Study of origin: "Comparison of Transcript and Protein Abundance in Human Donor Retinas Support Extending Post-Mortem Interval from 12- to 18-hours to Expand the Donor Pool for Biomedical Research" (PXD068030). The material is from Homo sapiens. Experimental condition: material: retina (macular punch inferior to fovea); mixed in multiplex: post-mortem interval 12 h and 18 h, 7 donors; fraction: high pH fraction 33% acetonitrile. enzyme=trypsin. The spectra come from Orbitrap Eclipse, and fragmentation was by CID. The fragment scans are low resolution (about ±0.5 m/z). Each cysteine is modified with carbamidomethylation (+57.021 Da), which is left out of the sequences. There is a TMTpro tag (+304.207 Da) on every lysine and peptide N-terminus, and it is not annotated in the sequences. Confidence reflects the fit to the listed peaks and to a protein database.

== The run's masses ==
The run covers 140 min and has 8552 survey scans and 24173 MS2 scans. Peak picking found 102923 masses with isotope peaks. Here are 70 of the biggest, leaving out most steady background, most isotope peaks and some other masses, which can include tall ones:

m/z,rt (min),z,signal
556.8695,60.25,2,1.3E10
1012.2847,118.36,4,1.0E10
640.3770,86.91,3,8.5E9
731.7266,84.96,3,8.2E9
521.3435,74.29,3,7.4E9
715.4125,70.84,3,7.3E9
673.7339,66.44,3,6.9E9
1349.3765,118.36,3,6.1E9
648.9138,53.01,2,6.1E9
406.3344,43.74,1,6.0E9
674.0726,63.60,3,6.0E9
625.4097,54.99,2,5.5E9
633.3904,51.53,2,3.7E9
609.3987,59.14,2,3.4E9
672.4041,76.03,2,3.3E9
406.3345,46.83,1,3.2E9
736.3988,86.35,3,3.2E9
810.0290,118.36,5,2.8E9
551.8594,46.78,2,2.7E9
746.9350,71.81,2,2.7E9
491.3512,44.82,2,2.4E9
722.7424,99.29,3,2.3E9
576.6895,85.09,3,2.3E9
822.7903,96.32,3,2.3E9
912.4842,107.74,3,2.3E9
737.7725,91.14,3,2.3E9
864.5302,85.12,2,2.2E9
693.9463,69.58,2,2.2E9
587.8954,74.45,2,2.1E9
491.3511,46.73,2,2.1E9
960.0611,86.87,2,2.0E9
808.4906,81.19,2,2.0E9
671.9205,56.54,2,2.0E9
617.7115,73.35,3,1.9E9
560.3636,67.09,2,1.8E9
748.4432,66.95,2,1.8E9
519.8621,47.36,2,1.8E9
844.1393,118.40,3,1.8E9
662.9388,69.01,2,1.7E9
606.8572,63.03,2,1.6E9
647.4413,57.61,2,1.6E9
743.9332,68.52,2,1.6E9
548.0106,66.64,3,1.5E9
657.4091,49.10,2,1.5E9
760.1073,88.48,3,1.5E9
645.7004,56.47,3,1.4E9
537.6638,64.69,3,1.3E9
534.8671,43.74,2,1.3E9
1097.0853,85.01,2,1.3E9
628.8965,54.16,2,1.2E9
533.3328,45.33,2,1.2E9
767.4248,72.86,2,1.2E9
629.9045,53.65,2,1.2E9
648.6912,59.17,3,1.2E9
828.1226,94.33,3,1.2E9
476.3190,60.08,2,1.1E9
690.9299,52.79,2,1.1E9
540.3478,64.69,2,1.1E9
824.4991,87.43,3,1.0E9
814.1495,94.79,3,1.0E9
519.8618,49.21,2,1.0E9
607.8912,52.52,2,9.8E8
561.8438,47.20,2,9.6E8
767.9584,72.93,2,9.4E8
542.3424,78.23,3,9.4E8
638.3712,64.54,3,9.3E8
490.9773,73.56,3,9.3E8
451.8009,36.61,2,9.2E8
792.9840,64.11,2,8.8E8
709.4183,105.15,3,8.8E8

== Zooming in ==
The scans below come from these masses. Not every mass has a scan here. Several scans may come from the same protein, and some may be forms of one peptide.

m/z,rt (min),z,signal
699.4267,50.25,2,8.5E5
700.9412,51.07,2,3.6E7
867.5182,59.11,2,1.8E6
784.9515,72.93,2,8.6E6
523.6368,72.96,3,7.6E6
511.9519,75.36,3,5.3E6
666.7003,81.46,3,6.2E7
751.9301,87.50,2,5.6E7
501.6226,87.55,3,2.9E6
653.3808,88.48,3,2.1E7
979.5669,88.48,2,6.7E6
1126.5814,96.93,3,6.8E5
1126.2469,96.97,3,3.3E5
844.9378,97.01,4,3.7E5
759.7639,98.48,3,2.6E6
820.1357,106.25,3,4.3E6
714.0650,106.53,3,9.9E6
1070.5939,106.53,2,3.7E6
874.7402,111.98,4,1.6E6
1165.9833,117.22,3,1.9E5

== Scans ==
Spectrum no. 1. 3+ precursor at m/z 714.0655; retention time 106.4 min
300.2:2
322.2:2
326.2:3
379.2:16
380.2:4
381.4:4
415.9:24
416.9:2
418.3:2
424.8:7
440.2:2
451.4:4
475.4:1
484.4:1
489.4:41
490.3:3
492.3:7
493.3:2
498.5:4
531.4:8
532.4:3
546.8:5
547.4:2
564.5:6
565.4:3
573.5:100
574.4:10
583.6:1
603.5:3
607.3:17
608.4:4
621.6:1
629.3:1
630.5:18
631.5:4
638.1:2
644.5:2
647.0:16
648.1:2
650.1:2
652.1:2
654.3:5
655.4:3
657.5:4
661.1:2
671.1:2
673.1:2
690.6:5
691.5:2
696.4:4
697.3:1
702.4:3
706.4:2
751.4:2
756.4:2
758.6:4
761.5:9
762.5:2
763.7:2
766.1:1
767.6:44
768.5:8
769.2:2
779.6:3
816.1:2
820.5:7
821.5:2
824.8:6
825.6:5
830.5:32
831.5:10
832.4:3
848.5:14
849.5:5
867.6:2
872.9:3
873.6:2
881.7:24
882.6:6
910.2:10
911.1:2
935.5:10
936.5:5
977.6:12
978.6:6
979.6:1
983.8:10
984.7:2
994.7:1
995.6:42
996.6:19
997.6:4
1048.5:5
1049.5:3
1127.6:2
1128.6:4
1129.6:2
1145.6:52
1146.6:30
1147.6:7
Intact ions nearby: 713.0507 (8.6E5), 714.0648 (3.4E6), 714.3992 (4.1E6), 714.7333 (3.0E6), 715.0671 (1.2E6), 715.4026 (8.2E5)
Leading candidate: IIVMSFPLDNVDIGFR 99%
Source protein: Auxilin (DNAJC6, O75061)
Annotated peaks:
ion	m/z
y10++	573.5
y10+	1145.6
b11++	767.6
b6+	995.6
b5-H2O+	830.5
y10+ isotope	1146.6
b13++	881.7
b6+ isotope	996.6
b3+	630.5
y5+	607.3
y11++	647.0
y3+	379.2
b5+	848.5
b6-H2O+	977.6
b15++	983.8
b5-H2O+ isotope	831.5
b14++	910.2
y8+	935.5
b4+	761.5
b2+	531.4
y7+	820.5
y4+	492.3
b6-H2O+ isotope	978.6
b5+ isotope	849.5
y9+	1048.5
y8+ isotope	936.5
y5+ isotope	608.4
b3+ isotope	631.5
y3+ isotope	380.2
y9+ isotope	1049.5
b2+ isotope	532.4
y7+ isotope	821.5
b4+ isotope	762.5
y2+	322.2
y6+	706.4
b1+	418.3
y4+ isotope	493.3
y10-H2O+	1127.6

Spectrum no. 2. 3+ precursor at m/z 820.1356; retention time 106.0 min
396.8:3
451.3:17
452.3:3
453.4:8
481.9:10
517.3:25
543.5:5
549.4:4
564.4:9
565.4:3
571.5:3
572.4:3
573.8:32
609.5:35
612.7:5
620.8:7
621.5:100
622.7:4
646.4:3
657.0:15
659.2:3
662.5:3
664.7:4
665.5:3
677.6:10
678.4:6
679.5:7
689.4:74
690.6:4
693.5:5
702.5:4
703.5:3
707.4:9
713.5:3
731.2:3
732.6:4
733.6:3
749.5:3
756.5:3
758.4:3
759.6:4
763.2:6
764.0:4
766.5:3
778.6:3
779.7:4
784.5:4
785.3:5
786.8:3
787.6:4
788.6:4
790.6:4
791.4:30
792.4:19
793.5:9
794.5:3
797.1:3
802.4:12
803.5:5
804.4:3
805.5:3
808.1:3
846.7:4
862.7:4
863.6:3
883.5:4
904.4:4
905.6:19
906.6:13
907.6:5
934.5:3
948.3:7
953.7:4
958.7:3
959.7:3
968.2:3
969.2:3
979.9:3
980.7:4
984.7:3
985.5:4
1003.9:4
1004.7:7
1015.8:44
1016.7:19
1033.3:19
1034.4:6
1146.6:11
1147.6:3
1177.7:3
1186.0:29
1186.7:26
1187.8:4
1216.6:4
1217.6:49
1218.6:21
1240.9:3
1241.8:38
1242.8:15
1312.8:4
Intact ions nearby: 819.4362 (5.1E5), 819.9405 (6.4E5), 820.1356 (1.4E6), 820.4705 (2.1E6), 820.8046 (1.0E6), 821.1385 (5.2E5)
Leading candidate: SYFMEAIAPPLLQELK 99%
Source protein: Fatty acid synthase (FASN, P49327)
Annotated peaks:
ion	m/z
y8++	621.5
b8+	1217.6
y8+	1241.8
b8++	609.5
b7++	573.8
b6++	517.3
b8+ isotope	1218.6
y1+	451.3
y8+ isotope	1242.8
y9++	657.0
b7+	1146.6
b5++	481.9
y2+	564.4
y3+	693.5
y9+	1312.8
b7+ isotope	1147.6
y1+ isotope	452.3
y10++	713.5
y2+ isotope	565.4

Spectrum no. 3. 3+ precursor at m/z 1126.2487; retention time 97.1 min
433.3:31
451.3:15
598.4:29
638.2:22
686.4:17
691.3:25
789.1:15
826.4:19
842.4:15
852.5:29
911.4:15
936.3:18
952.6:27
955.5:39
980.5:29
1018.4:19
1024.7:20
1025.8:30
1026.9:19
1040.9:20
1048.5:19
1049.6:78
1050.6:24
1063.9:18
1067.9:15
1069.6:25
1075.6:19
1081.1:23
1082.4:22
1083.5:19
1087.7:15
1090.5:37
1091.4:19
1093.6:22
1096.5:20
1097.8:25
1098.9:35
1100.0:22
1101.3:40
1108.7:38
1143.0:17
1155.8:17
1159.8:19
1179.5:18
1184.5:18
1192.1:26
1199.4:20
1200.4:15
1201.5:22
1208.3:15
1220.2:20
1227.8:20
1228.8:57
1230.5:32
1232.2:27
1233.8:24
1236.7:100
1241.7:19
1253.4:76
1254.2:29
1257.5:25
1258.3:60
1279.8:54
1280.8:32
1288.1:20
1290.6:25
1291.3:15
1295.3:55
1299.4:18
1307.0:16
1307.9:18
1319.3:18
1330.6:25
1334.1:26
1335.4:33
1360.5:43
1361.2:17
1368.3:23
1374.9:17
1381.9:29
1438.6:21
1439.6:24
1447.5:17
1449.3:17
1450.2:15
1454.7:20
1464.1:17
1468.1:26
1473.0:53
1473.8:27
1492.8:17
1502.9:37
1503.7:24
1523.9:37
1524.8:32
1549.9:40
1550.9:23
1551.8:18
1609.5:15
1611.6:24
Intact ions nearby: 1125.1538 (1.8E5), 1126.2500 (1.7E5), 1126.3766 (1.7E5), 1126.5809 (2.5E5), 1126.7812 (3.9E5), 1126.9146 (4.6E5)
Leading candidate: QPSTQSDTYSMLALGNVWLQTLHQPTR 99%
Source protein: RNA polymerase-associated protein CTR9 homolog (CTR9, Q6PD62)
Annotated peaks:
ion	m/z
b17++	1049.6
y10+	1279.8
y26++	1473.0
y13+	1549.9
b24++	1502.9
y10+ isotope	1280.8
b1+	433.3
y8+	980.5
y7+	852.5
y23++	1330.6
y13+ isotope	1550.9
y9+	1093.6
y5+	638.2
b19++	1199.4
b7+	1048.5
y9-H2O+	1075.6
y12+	1492.8

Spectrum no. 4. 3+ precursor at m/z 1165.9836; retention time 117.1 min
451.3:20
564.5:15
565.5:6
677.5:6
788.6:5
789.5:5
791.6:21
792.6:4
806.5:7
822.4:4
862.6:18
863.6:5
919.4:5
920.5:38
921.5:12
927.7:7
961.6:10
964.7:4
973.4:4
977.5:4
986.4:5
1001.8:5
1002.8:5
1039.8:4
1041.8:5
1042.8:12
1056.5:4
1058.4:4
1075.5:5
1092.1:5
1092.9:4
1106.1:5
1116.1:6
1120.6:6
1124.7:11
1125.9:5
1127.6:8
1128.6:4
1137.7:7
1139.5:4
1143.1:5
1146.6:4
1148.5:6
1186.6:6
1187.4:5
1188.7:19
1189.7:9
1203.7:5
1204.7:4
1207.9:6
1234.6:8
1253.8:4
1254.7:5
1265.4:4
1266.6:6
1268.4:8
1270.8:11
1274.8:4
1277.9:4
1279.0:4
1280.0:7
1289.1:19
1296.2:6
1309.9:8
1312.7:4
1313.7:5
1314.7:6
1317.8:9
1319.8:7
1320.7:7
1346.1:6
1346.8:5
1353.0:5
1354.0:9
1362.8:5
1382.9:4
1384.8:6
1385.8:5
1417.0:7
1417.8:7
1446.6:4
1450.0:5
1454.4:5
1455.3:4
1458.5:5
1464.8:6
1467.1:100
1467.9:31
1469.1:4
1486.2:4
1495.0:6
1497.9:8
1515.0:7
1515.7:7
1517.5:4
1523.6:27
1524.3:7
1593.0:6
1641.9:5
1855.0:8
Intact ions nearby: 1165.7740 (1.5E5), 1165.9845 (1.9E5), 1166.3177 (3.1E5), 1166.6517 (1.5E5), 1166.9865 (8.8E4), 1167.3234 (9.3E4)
Leading candidate: ISTSLNPGNPVNN[Deamidated]QIFLQEYVANLLK 45%; else ISTSLNPGNPVN[Deamidated]NQIFLQEYVANLLK 35%; else ISTSLNPGNPVNNQ[Deamidated]IFLQEYVANLLK 15%; else ISTSLNPGN[Deamidated]PVNNQIFLQEYVANLLK 5%
Source protein: Exportin-1 (XPO1, O14980)
Annotated peaks under the best match:
ion	m/z
b24++	1467.1
b6+	920.5
b25++	1523.6
y4+	791.6
y1+	451.3
b9+	1188.7
y20++	1289.1
y5+	862.6
y2+	564.5
b6+ isotope	921.5
y7+	1124.7
y6+	961.6
b9+ isotope	1189.7
b21++	1317.8
b15+	1855.0
b5+	806.5
y3+	677.5
b19++	1186.6
b11+	1384.8
y10+	1495.0
y2+ isotope	565.5
y11+	1641.9
y5+ isotope	863.6
y16++	1106.1
y7+ isotope	1125.9
b11+ isotope	1385.8
y4+ isotope	792.6
y8+	1253.8

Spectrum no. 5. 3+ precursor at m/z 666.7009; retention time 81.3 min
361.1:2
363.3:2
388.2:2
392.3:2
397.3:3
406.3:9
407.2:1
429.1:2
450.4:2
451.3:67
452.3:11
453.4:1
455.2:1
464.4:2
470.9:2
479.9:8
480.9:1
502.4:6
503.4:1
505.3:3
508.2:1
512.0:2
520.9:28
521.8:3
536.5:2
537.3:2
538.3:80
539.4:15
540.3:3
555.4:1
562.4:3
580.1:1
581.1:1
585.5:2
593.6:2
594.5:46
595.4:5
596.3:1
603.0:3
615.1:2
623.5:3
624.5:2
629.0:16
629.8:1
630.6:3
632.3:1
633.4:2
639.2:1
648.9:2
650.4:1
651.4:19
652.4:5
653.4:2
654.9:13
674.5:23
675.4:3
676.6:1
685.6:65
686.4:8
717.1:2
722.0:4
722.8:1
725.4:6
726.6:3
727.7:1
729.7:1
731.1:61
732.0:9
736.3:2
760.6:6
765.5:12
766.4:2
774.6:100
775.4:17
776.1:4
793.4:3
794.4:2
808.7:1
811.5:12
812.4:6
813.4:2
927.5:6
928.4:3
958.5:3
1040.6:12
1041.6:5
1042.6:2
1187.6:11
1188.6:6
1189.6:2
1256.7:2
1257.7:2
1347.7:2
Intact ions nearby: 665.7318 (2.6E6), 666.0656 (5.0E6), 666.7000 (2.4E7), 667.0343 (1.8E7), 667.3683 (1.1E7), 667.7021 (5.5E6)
Leading candidate: SIGYSDLFCLSK 50%; else SLGYSDLFCLSK 50%
Source protein: Cyclic nucleotide-gated channel alpha-1 (CNGA1, P29973) (or a close relative)
Annotated peaks under the best match:
ion	m/z
b11++	774.6
y2+	538.3
y1+	451.3
b10++	731.1
b8++	594.5
b7++	520.9
b9++	674.5
y3+	651.4
y2+ isotope	539.4
b7+	1040.6
b11-H2O++	765.5
y4+	811.5
b8+	1187.6
y1+ isotope	452.3
y4++	406.3
y5++	479.9
b4+	725.4
b6+	927.5
b8+ isotope	1188.6
b7+ isotope	1041.6
y3+ isotope	652.4
b10-H2O++	722.0
b6+ isotope	928.4
y4-H2O+	793.4
b4+ isotope	726.6
b3+	562.4
y5+	958.5
b2+	505.3
y8-NH3+	1256.7
b6++	464.4
y3-H2O+	633.4
y8-NH3+ isotope	1257.7
b9+	1347.7
y4-H2O+ isotope	794.4

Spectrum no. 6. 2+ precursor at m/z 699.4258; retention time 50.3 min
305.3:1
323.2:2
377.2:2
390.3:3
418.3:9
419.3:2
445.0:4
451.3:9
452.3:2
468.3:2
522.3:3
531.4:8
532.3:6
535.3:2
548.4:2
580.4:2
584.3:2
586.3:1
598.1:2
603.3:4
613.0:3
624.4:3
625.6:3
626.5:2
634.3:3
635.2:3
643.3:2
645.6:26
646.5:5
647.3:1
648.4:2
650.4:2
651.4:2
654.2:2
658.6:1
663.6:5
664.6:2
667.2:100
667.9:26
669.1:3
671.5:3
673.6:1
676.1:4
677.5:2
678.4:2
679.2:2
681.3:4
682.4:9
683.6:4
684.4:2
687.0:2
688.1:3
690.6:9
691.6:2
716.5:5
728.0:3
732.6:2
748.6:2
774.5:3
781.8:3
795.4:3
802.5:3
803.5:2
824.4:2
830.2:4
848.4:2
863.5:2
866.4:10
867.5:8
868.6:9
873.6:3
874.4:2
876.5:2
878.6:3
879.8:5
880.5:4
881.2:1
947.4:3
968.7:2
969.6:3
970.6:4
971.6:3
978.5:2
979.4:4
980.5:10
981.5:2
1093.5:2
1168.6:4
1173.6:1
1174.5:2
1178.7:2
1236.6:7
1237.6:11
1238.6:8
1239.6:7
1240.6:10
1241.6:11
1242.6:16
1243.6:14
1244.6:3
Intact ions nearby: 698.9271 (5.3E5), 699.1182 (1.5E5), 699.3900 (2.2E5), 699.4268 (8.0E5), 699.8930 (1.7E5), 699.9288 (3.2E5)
Leading candidate: LNAICAK 90%
Source protein: Zinc finger protein castor homolog 1 (CASZ1, Q86V15)
Annotated peaks:
ion	m/z
y6+	980.5
y5+	866.4
y1+	451.3
prec-H2O++	690.6
y3+	682.4
b1+	418.3
b2+	532.3
b4+	716.5
b3+	603.3
b6+	947.4
y4+	795.4
a1+	390.3
y2+	522.3
b5+	876.5
y6+ isotope	981.5
y1+ isotope	452.3
b1+ isotope	419.3

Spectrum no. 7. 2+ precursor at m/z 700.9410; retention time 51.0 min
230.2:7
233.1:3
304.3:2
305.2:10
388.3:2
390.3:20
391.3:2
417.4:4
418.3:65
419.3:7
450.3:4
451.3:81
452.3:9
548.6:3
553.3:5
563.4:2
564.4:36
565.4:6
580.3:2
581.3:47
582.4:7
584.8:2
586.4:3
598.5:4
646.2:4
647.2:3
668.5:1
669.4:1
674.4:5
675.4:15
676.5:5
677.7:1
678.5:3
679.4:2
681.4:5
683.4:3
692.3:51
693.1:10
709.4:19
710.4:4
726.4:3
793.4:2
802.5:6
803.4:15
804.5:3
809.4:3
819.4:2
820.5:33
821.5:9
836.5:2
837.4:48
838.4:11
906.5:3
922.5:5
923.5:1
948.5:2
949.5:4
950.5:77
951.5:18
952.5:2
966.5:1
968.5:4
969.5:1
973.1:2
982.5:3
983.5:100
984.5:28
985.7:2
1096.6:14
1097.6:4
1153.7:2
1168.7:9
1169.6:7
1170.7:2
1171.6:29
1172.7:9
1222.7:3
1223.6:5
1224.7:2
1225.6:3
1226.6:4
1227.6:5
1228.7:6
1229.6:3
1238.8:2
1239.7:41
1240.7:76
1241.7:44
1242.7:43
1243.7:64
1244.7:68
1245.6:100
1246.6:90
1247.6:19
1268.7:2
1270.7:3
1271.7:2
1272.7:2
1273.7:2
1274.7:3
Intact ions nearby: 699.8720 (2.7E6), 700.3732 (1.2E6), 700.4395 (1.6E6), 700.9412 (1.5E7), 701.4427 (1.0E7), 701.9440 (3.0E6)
Leading candidate: LYGAQIK 65%
Source protein: CBY1-interacting BAR domain-containing protein 2 (CIBAR2, Q6ZTR7), if the peptide is right
Annotated peaks:
ion	m/z
y6+	983.5
y1+	451.3
b6+	950.5
b1+	418.3
b5+	837.4
b2+	581.3
y2+	564.4
y5+	820.5
y6+ isotope	984.5
a1+	390.3
b4+	709.4
b6+ isotope	951.5
y5-NH3+	803.4
y3-NH3+	675.4
b5+ isotope	838.4
y1+ isotope	452.3
y5+ isotope	821.5
b2+ isotope	582.4
b1+ isotope	419.3
y5-H2O+	802.5
y2+ isotope	565.4
y3-NH3+ isotope	676.5
a6+	922.5
y3-H2O+	674.4
a2+	553.3
a4+	681.4
b4+ isotope	710.4
y5-NH3+ isotope	804.5
b2-H2O+	563.4
b5-H2O+	819.4

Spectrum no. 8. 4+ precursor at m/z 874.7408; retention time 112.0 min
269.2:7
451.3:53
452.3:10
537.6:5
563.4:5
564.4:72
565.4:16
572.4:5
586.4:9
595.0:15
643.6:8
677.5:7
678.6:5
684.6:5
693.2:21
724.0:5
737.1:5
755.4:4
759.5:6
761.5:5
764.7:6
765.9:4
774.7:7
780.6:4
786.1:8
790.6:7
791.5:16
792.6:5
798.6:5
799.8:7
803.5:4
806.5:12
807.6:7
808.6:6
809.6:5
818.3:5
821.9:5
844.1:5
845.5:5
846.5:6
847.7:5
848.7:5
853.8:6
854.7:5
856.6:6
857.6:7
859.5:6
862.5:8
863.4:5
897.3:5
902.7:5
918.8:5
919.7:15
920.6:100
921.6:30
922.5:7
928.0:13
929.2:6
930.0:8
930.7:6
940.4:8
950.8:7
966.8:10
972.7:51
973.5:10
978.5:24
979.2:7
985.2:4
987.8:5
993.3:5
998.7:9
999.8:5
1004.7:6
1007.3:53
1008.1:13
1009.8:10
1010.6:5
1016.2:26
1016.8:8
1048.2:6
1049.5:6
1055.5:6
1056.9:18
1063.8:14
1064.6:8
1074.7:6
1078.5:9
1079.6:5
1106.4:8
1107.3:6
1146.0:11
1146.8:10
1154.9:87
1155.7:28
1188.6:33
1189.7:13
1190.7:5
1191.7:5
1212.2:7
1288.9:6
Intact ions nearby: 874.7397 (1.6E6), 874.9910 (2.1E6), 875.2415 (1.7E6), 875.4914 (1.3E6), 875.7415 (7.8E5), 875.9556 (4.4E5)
Leading candidate: ISTSLNPGNPVNN[Deamidated]QIFLQEYVANLLK 45%; else ISTSLNPGNPVN[Deamidated]NQIFLQEYVANLLK 35%; else ISTSLNPGN[Deamidated]PVNNQIFLQEYVANLLK 5%; else ISTSLNPGNPVNNQ[Deamidated]IFLQEYVANLLK 5%
Source protein: Exportin-1 (XPO1, O14980)
Annotated peaks under the best match:
ion	m/z
b6+	920.6
y17++	1154.9
y2+	564.4
y1+	451.3
b9+	1188.6
b6+ isotope	921.6
y15++	1056.9
y4+	791.5
y2+ isotope	565.4
b9++	595.0
b15++	928.0
b9+ isotope	1189.7
b5+	806.5
y1+ isotope	452.3
y5+	862.5
y3+	677.5
b5+ isotope	807.6
y20++	1288.9
b8+	1074.7
y5-NH3+	845.5
y4+ isotope	792.6
y5+ isotope	863.4

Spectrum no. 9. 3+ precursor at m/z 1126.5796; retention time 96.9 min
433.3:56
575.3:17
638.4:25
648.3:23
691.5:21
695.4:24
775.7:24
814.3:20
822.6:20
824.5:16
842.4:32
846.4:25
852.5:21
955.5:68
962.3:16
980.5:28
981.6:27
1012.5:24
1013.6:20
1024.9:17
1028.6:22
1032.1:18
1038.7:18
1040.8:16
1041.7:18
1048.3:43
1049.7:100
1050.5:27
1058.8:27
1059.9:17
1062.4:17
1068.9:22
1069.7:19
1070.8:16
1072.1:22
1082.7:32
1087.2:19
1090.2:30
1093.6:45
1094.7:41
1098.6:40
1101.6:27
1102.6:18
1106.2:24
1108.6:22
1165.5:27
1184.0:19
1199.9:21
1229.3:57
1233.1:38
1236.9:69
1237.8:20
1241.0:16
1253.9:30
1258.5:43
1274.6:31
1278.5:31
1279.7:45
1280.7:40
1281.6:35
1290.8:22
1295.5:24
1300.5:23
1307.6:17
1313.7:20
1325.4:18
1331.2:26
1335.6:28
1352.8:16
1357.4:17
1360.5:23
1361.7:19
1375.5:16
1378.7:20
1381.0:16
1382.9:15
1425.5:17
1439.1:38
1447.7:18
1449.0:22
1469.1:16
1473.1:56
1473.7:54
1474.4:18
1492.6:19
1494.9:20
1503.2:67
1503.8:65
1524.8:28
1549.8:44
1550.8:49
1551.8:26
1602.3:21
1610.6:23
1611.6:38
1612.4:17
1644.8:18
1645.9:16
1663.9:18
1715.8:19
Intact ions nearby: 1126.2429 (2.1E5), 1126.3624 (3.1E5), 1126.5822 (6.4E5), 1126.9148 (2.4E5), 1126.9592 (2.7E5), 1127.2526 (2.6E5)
Leading candidate: QPSTQSDTYSMLALGNVWLQTLHQPTR via the M+1 peak 55%; else QPSTQSDTYSMLALGN[Deamidated]VWLQTLHQPTR 25%
Source protein: RNA polymerase-associated protein CTR9 homolog (CTR9, Q6PD62), if the peptide is right
Annotated peaks under the best match:
ion	m/z
b17++	1049.7
b24++	1503.2
b1+	433.3
y26++	1473.1
y10+	1279.7
y9+	1093.6
y13+	1549.8
y10+ isotope	1280.7
b23++	1439.1
y8+	980.5
y20++	1165.5
y5+	638.4
b5+	846.4
y13++	775.7
y7+	852.5
b21++	1313.7
y11+	1378.7
y24++	1381.0

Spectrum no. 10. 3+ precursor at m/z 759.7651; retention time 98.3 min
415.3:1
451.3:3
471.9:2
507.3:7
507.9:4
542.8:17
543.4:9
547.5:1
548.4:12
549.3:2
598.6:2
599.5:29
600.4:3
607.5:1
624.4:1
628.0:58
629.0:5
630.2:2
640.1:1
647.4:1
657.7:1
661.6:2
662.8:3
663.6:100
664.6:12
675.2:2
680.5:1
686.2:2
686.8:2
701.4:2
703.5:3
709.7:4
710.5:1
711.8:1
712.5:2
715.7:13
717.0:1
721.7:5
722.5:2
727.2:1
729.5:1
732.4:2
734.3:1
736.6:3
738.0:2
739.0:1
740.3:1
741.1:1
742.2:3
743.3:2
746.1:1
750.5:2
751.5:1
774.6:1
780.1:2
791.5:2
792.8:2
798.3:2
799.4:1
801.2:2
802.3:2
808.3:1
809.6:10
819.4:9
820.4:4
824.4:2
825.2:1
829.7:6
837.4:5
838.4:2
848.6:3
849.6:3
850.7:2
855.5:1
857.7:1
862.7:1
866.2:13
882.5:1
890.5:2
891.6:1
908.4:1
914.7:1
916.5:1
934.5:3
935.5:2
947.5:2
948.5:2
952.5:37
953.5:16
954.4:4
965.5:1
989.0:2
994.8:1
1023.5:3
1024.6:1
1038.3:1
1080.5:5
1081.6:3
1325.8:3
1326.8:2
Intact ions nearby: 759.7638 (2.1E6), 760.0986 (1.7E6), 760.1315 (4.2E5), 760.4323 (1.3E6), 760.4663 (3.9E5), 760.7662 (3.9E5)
Leading candidate: TPALAALAALGAPGPAPTAASSP 90%
Source protein: Zinc finger protein castor homolog 1 (CASZ1, Q86V15)
Annotated peaks:
ion	m/z
b12++	663.6
b11++	628.0
y11+	952.5
b10++	599.5
b9++	542.8
y11+ isotope	953.5
b6+	829.7
y13+	1080.5
y10-H2O+	837.4
b12+	1325.8
y12+	1023.5
y11-H2O+	934.5
y7+	630.2
b12+ isotope	1326.8
y9+	798.3
y10-H2O+ isotope	838.4
y11-H2O+ isotope	935.5
y12+ isotope	1024.6
y9+ isotope	799.4

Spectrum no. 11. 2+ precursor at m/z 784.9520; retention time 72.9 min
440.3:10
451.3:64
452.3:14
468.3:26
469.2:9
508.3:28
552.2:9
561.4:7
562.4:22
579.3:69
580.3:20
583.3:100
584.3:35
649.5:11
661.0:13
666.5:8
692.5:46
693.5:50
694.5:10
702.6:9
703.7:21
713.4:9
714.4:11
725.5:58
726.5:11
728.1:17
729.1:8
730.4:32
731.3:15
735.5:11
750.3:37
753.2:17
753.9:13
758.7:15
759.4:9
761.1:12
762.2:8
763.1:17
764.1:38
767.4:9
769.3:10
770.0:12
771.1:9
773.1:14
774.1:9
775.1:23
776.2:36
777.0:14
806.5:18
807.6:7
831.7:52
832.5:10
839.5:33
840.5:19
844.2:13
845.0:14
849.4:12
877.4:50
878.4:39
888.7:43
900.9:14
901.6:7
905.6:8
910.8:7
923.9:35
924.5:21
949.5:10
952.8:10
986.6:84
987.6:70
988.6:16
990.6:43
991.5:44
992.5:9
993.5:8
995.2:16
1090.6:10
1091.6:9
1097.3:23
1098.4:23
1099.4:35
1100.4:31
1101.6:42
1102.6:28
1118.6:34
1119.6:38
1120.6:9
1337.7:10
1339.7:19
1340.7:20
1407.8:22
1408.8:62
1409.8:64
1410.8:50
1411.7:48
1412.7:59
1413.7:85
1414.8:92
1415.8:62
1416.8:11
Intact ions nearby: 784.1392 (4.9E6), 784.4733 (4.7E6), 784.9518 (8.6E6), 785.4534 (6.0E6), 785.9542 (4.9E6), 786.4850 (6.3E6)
Leading candidate: YDFFIQK 99%
Source protein: Zinc finger protein castor homolog 1 (CASZ1, Q86V15)
Annotated peaks:
ion	m/z
b2+	583.3
y5+	986.6
y2+	579.3
y1+	451.3
b4+	877.4
y3+	692.5
b5+	990.6
y6+	1101.6
prec-H2O++	776.2
b2+ isotope	584.3
b6+	1118.6
y4+	839.5
b3+	730.4
y6+ isotope	1102.6
b1+	468.3
y2-NH3+	562.4
y2+ isotope	580.3
y4+ isotope	840.5
b3+ isotope	731.3
y1+ isotope	452.3
a1+	440.3
a6+	1090.6
b1+ isotope	469.2
y2-H2O+	561.4

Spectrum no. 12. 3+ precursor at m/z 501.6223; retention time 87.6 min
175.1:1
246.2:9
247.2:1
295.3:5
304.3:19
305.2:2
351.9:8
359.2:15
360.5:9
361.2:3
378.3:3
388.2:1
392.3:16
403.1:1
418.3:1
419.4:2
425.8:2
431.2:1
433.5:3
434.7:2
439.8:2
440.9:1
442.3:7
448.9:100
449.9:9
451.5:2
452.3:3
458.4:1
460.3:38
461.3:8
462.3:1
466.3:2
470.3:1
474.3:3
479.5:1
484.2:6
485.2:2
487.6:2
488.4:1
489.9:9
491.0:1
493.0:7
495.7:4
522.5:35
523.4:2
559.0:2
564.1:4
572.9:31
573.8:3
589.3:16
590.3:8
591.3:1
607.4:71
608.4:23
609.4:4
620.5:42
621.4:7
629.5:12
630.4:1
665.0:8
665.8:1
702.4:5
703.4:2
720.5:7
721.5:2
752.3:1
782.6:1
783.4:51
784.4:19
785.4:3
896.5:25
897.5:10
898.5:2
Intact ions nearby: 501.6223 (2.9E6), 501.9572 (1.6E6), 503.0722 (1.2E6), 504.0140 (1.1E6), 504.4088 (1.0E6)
Leading candidate: LSDYLFTLAR 99%
Source protein: Corrinoid adenosyltransferase MMAB (MMAB, Q96EY8)
Annotated peaks:
ion	m/z
b5++	448.9
y5+	607.4
b4+	783.4
b8-H2O++ or b3+	620.5
y4+	460.3
b6++	522.5
b7++	572.9
b5+	896.5
y5+ isotope	608.4
b4+ isotope	784.4
y5++	304.3
y5-H2O+	589.3
b4++	392.3
y3+	359.2
b8++	629.5
b5+ isotope	897.5
y2+	246.2
y6++	360.5
y4+ isotope	461.3
b9++	665.0
y6-H2O++	351.9
y6+	720.5
y5-H2O++	295.3
y6-H2O+	702.4
y6+ isotope	721.5
b5-H2O++	439.8
y6-H2O+ isotope	703.4

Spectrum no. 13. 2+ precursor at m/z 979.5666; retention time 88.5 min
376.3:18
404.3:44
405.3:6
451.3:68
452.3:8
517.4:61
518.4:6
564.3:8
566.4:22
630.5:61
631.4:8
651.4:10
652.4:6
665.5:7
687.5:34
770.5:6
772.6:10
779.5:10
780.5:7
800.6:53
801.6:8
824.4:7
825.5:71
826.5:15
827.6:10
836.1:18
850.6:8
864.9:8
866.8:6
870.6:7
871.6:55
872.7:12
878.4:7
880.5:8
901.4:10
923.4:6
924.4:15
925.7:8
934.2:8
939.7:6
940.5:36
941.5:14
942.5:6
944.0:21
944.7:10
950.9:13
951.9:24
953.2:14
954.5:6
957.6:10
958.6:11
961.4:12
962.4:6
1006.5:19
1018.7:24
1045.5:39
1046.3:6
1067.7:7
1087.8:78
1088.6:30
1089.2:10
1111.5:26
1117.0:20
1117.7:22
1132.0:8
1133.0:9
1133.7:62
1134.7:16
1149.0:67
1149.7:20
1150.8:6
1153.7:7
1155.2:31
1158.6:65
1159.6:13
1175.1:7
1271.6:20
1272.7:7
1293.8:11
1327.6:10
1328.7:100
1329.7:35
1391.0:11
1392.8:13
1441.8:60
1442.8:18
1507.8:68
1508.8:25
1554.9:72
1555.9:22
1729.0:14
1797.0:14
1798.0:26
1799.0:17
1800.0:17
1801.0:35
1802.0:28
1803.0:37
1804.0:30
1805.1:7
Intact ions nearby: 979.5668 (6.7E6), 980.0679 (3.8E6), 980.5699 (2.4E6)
Leading candidate: VIIGLAFDCVDK 99%
Source protein: Nidogen-1 (NID1, P14543)
Annotated peaks:
ion	m/z
y9+	1328.7
y6+	1087.8
y11+	1554.9
y4+	825.5
b11+	1507.8
y1+	451.3
y7+	1158.6
b8+	1133.7
b2+	517.4
b3+	630.5
y10+	1441.8
b6+	871.6
b5+	800.6
b1+	404.3
y5+	940.5
y9+ isotope	1329.7
b4+	687.5
y6+ isotope	1088.6
b11+ isotope	1508.8
b7+	1018.7
y2+	566.4
y11+ isotope	1555.9
y8+	1271.6
y10+ isotope	1442.8
a1+	376.3
b8+ isotope	1134.7
y4+ isotope	826.5
y5+ isotope	941.5
b10+	1392.8
y7+ isotope	1159.6
b6+ isotope	872.7
b9+	1293.8
a5+	772.6
y1+ isotope	452.3
b5+ isotope	801.6
b3+ isotope	631.4
y3+	665.5
y8+ isotope	1272.7
b2+ isotope	518.4
y5-NH3+	923.4
b1+ isotope	405.3

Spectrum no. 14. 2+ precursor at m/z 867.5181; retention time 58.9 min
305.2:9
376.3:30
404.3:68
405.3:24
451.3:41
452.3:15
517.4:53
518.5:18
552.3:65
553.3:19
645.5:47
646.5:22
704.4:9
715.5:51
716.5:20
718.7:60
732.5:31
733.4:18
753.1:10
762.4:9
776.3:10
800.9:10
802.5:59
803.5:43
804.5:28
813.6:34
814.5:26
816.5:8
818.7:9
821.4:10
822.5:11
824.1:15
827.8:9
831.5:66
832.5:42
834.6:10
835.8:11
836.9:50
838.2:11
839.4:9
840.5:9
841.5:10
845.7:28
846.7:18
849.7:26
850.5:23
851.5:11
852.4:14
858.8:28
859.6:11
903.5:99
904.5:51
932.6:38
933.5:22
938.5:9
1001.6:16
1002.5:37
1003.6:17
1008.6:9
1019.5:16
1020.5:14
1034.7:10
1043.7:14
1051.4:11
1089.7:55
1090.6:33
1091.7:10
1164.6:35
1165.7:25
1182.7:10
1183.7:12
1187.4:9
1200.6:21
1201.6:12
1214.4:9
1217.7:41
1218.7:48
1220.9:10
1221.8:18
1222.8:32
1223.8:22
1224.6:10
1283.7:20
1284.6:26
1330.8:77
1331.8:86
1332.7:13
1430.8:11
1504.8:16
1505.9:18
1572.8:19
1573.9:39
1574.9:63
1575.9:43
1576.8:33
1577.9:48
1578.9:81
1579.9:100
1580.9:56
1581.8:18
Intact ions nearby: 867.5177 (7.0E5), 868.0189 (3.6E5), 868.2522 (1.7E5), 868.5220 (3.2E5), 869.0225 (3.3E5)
Leading candidate: VIQSVTSYTK 99%
Source protein: Auxilin (DNAJC6, O75061)
Annotated peaks:
ion	m/z
y5+	903.5
y9+	1330.8
b1+	404.3
b5+	831.5
y2+	552.3
y4+	802.5
y7+	1089.7
b2+	517.4
y5+ isotope	904.5
y3+	715.5
b3+	645.5
b5+ isotope	832.5
y8+	1217.7
y1+	451.3
b6+	932.6
y6+	1002.5
b8-H2O+	1164.6
y7+ isotope	1090.6
b4+	732.5
a1+	376.3
prec-H2O++	858.8
b8-H2O+ isotope	1165.7
b1+ isotope	405.3
b6+ isotope	933.5
b3+ isotope	646.5
y8-NH3+	1200.6
b9+	1283.7
y3+ isotope	716.5
y2+ isotope	553.3
b4+ isotope	733.4
b2+ isotope	518.5
y6+ isotope	1003.6
b7-H2O+	1001.6
y8-NH3+ isotope	1201.6
b8+	1182.7
a4+	704.4

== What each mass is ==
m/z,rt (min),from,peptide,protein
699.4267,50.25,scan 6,LNAICAK,CASZ1
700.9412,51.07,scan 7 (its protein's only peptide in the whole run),LYGAQIK (uncertain),"CIBAR2, if the peptide is right (rests on one peptide)"
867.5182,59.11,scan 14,VIQSVTSYTK,DNAJC6
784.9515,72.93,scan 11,YDFFIQK,CASZ1
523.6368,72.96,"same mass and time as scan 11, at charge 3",YDFFIQK,CASZ1
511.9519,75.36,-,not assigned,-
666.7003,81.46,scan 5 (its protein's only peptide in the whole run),SIGYSDLFCLSK (I or L uncertain),CNGA1 (or a close relative) (rests on one peptide)
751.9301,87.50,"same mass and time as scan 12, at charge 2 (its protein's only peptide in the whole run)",LSDYLFTLAR,MMAB (rests on one peptide)
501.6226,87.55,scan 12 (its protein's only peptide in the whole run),LSDYLFTLAR,MMAB (rests on one peptide)
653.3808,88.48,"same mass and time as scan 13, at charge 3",VIIGLAFDCVDK,NID1
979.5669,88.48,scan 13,VIIGLAFDCVDK,NID1
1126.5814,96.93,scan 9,QPSTQSDTYSMLALGNVWLQTLHQPTR via the M+1 peak (uncertain),"CTR9, if the peptide is right"
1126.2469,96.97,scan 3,QPSTQSDTYSMLALGNVWLQTLHQPTR,CTR9
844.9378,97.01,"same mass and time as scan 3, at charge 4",QPSTQSDTYSMLALGNVWLQTLHQPTR,CTR9
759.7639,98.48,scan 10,TPALAALAALGAPGPAPTAASSP,CASZ1
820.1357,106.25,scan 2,SYFMEAIAPPLLQELK,FASN
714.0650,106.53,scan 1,IIVMSFPLDNVDIGFR,DNAJC6
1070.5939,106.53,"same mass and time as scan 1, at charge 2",IIVMSFPLDNVDIGFR,DNAJC6
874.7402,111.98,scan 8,ISTSLNPGNPVNN[Deamidated]QIFLQEYVANLLK (site uncertain),XPO1
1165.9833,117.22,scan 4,ISTSLNPGNPVNN[Deamidated]QIFLQEYVANLLK (site uncertain),XPO1

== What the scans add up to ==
- Scans 1 and 14: 2 peptides of Auxilin (DNAJC6, O75061). These scans cover residues 52-61 and 73-88 of its 913 residues.
- Scans 6, 10 and 11: 3 peptides of Zinc finger protein castor homolog 1 (CASZ1, Q86V15). These scans cover residues 31-37, 312-318 and 1737-1759 of its 1759 residues.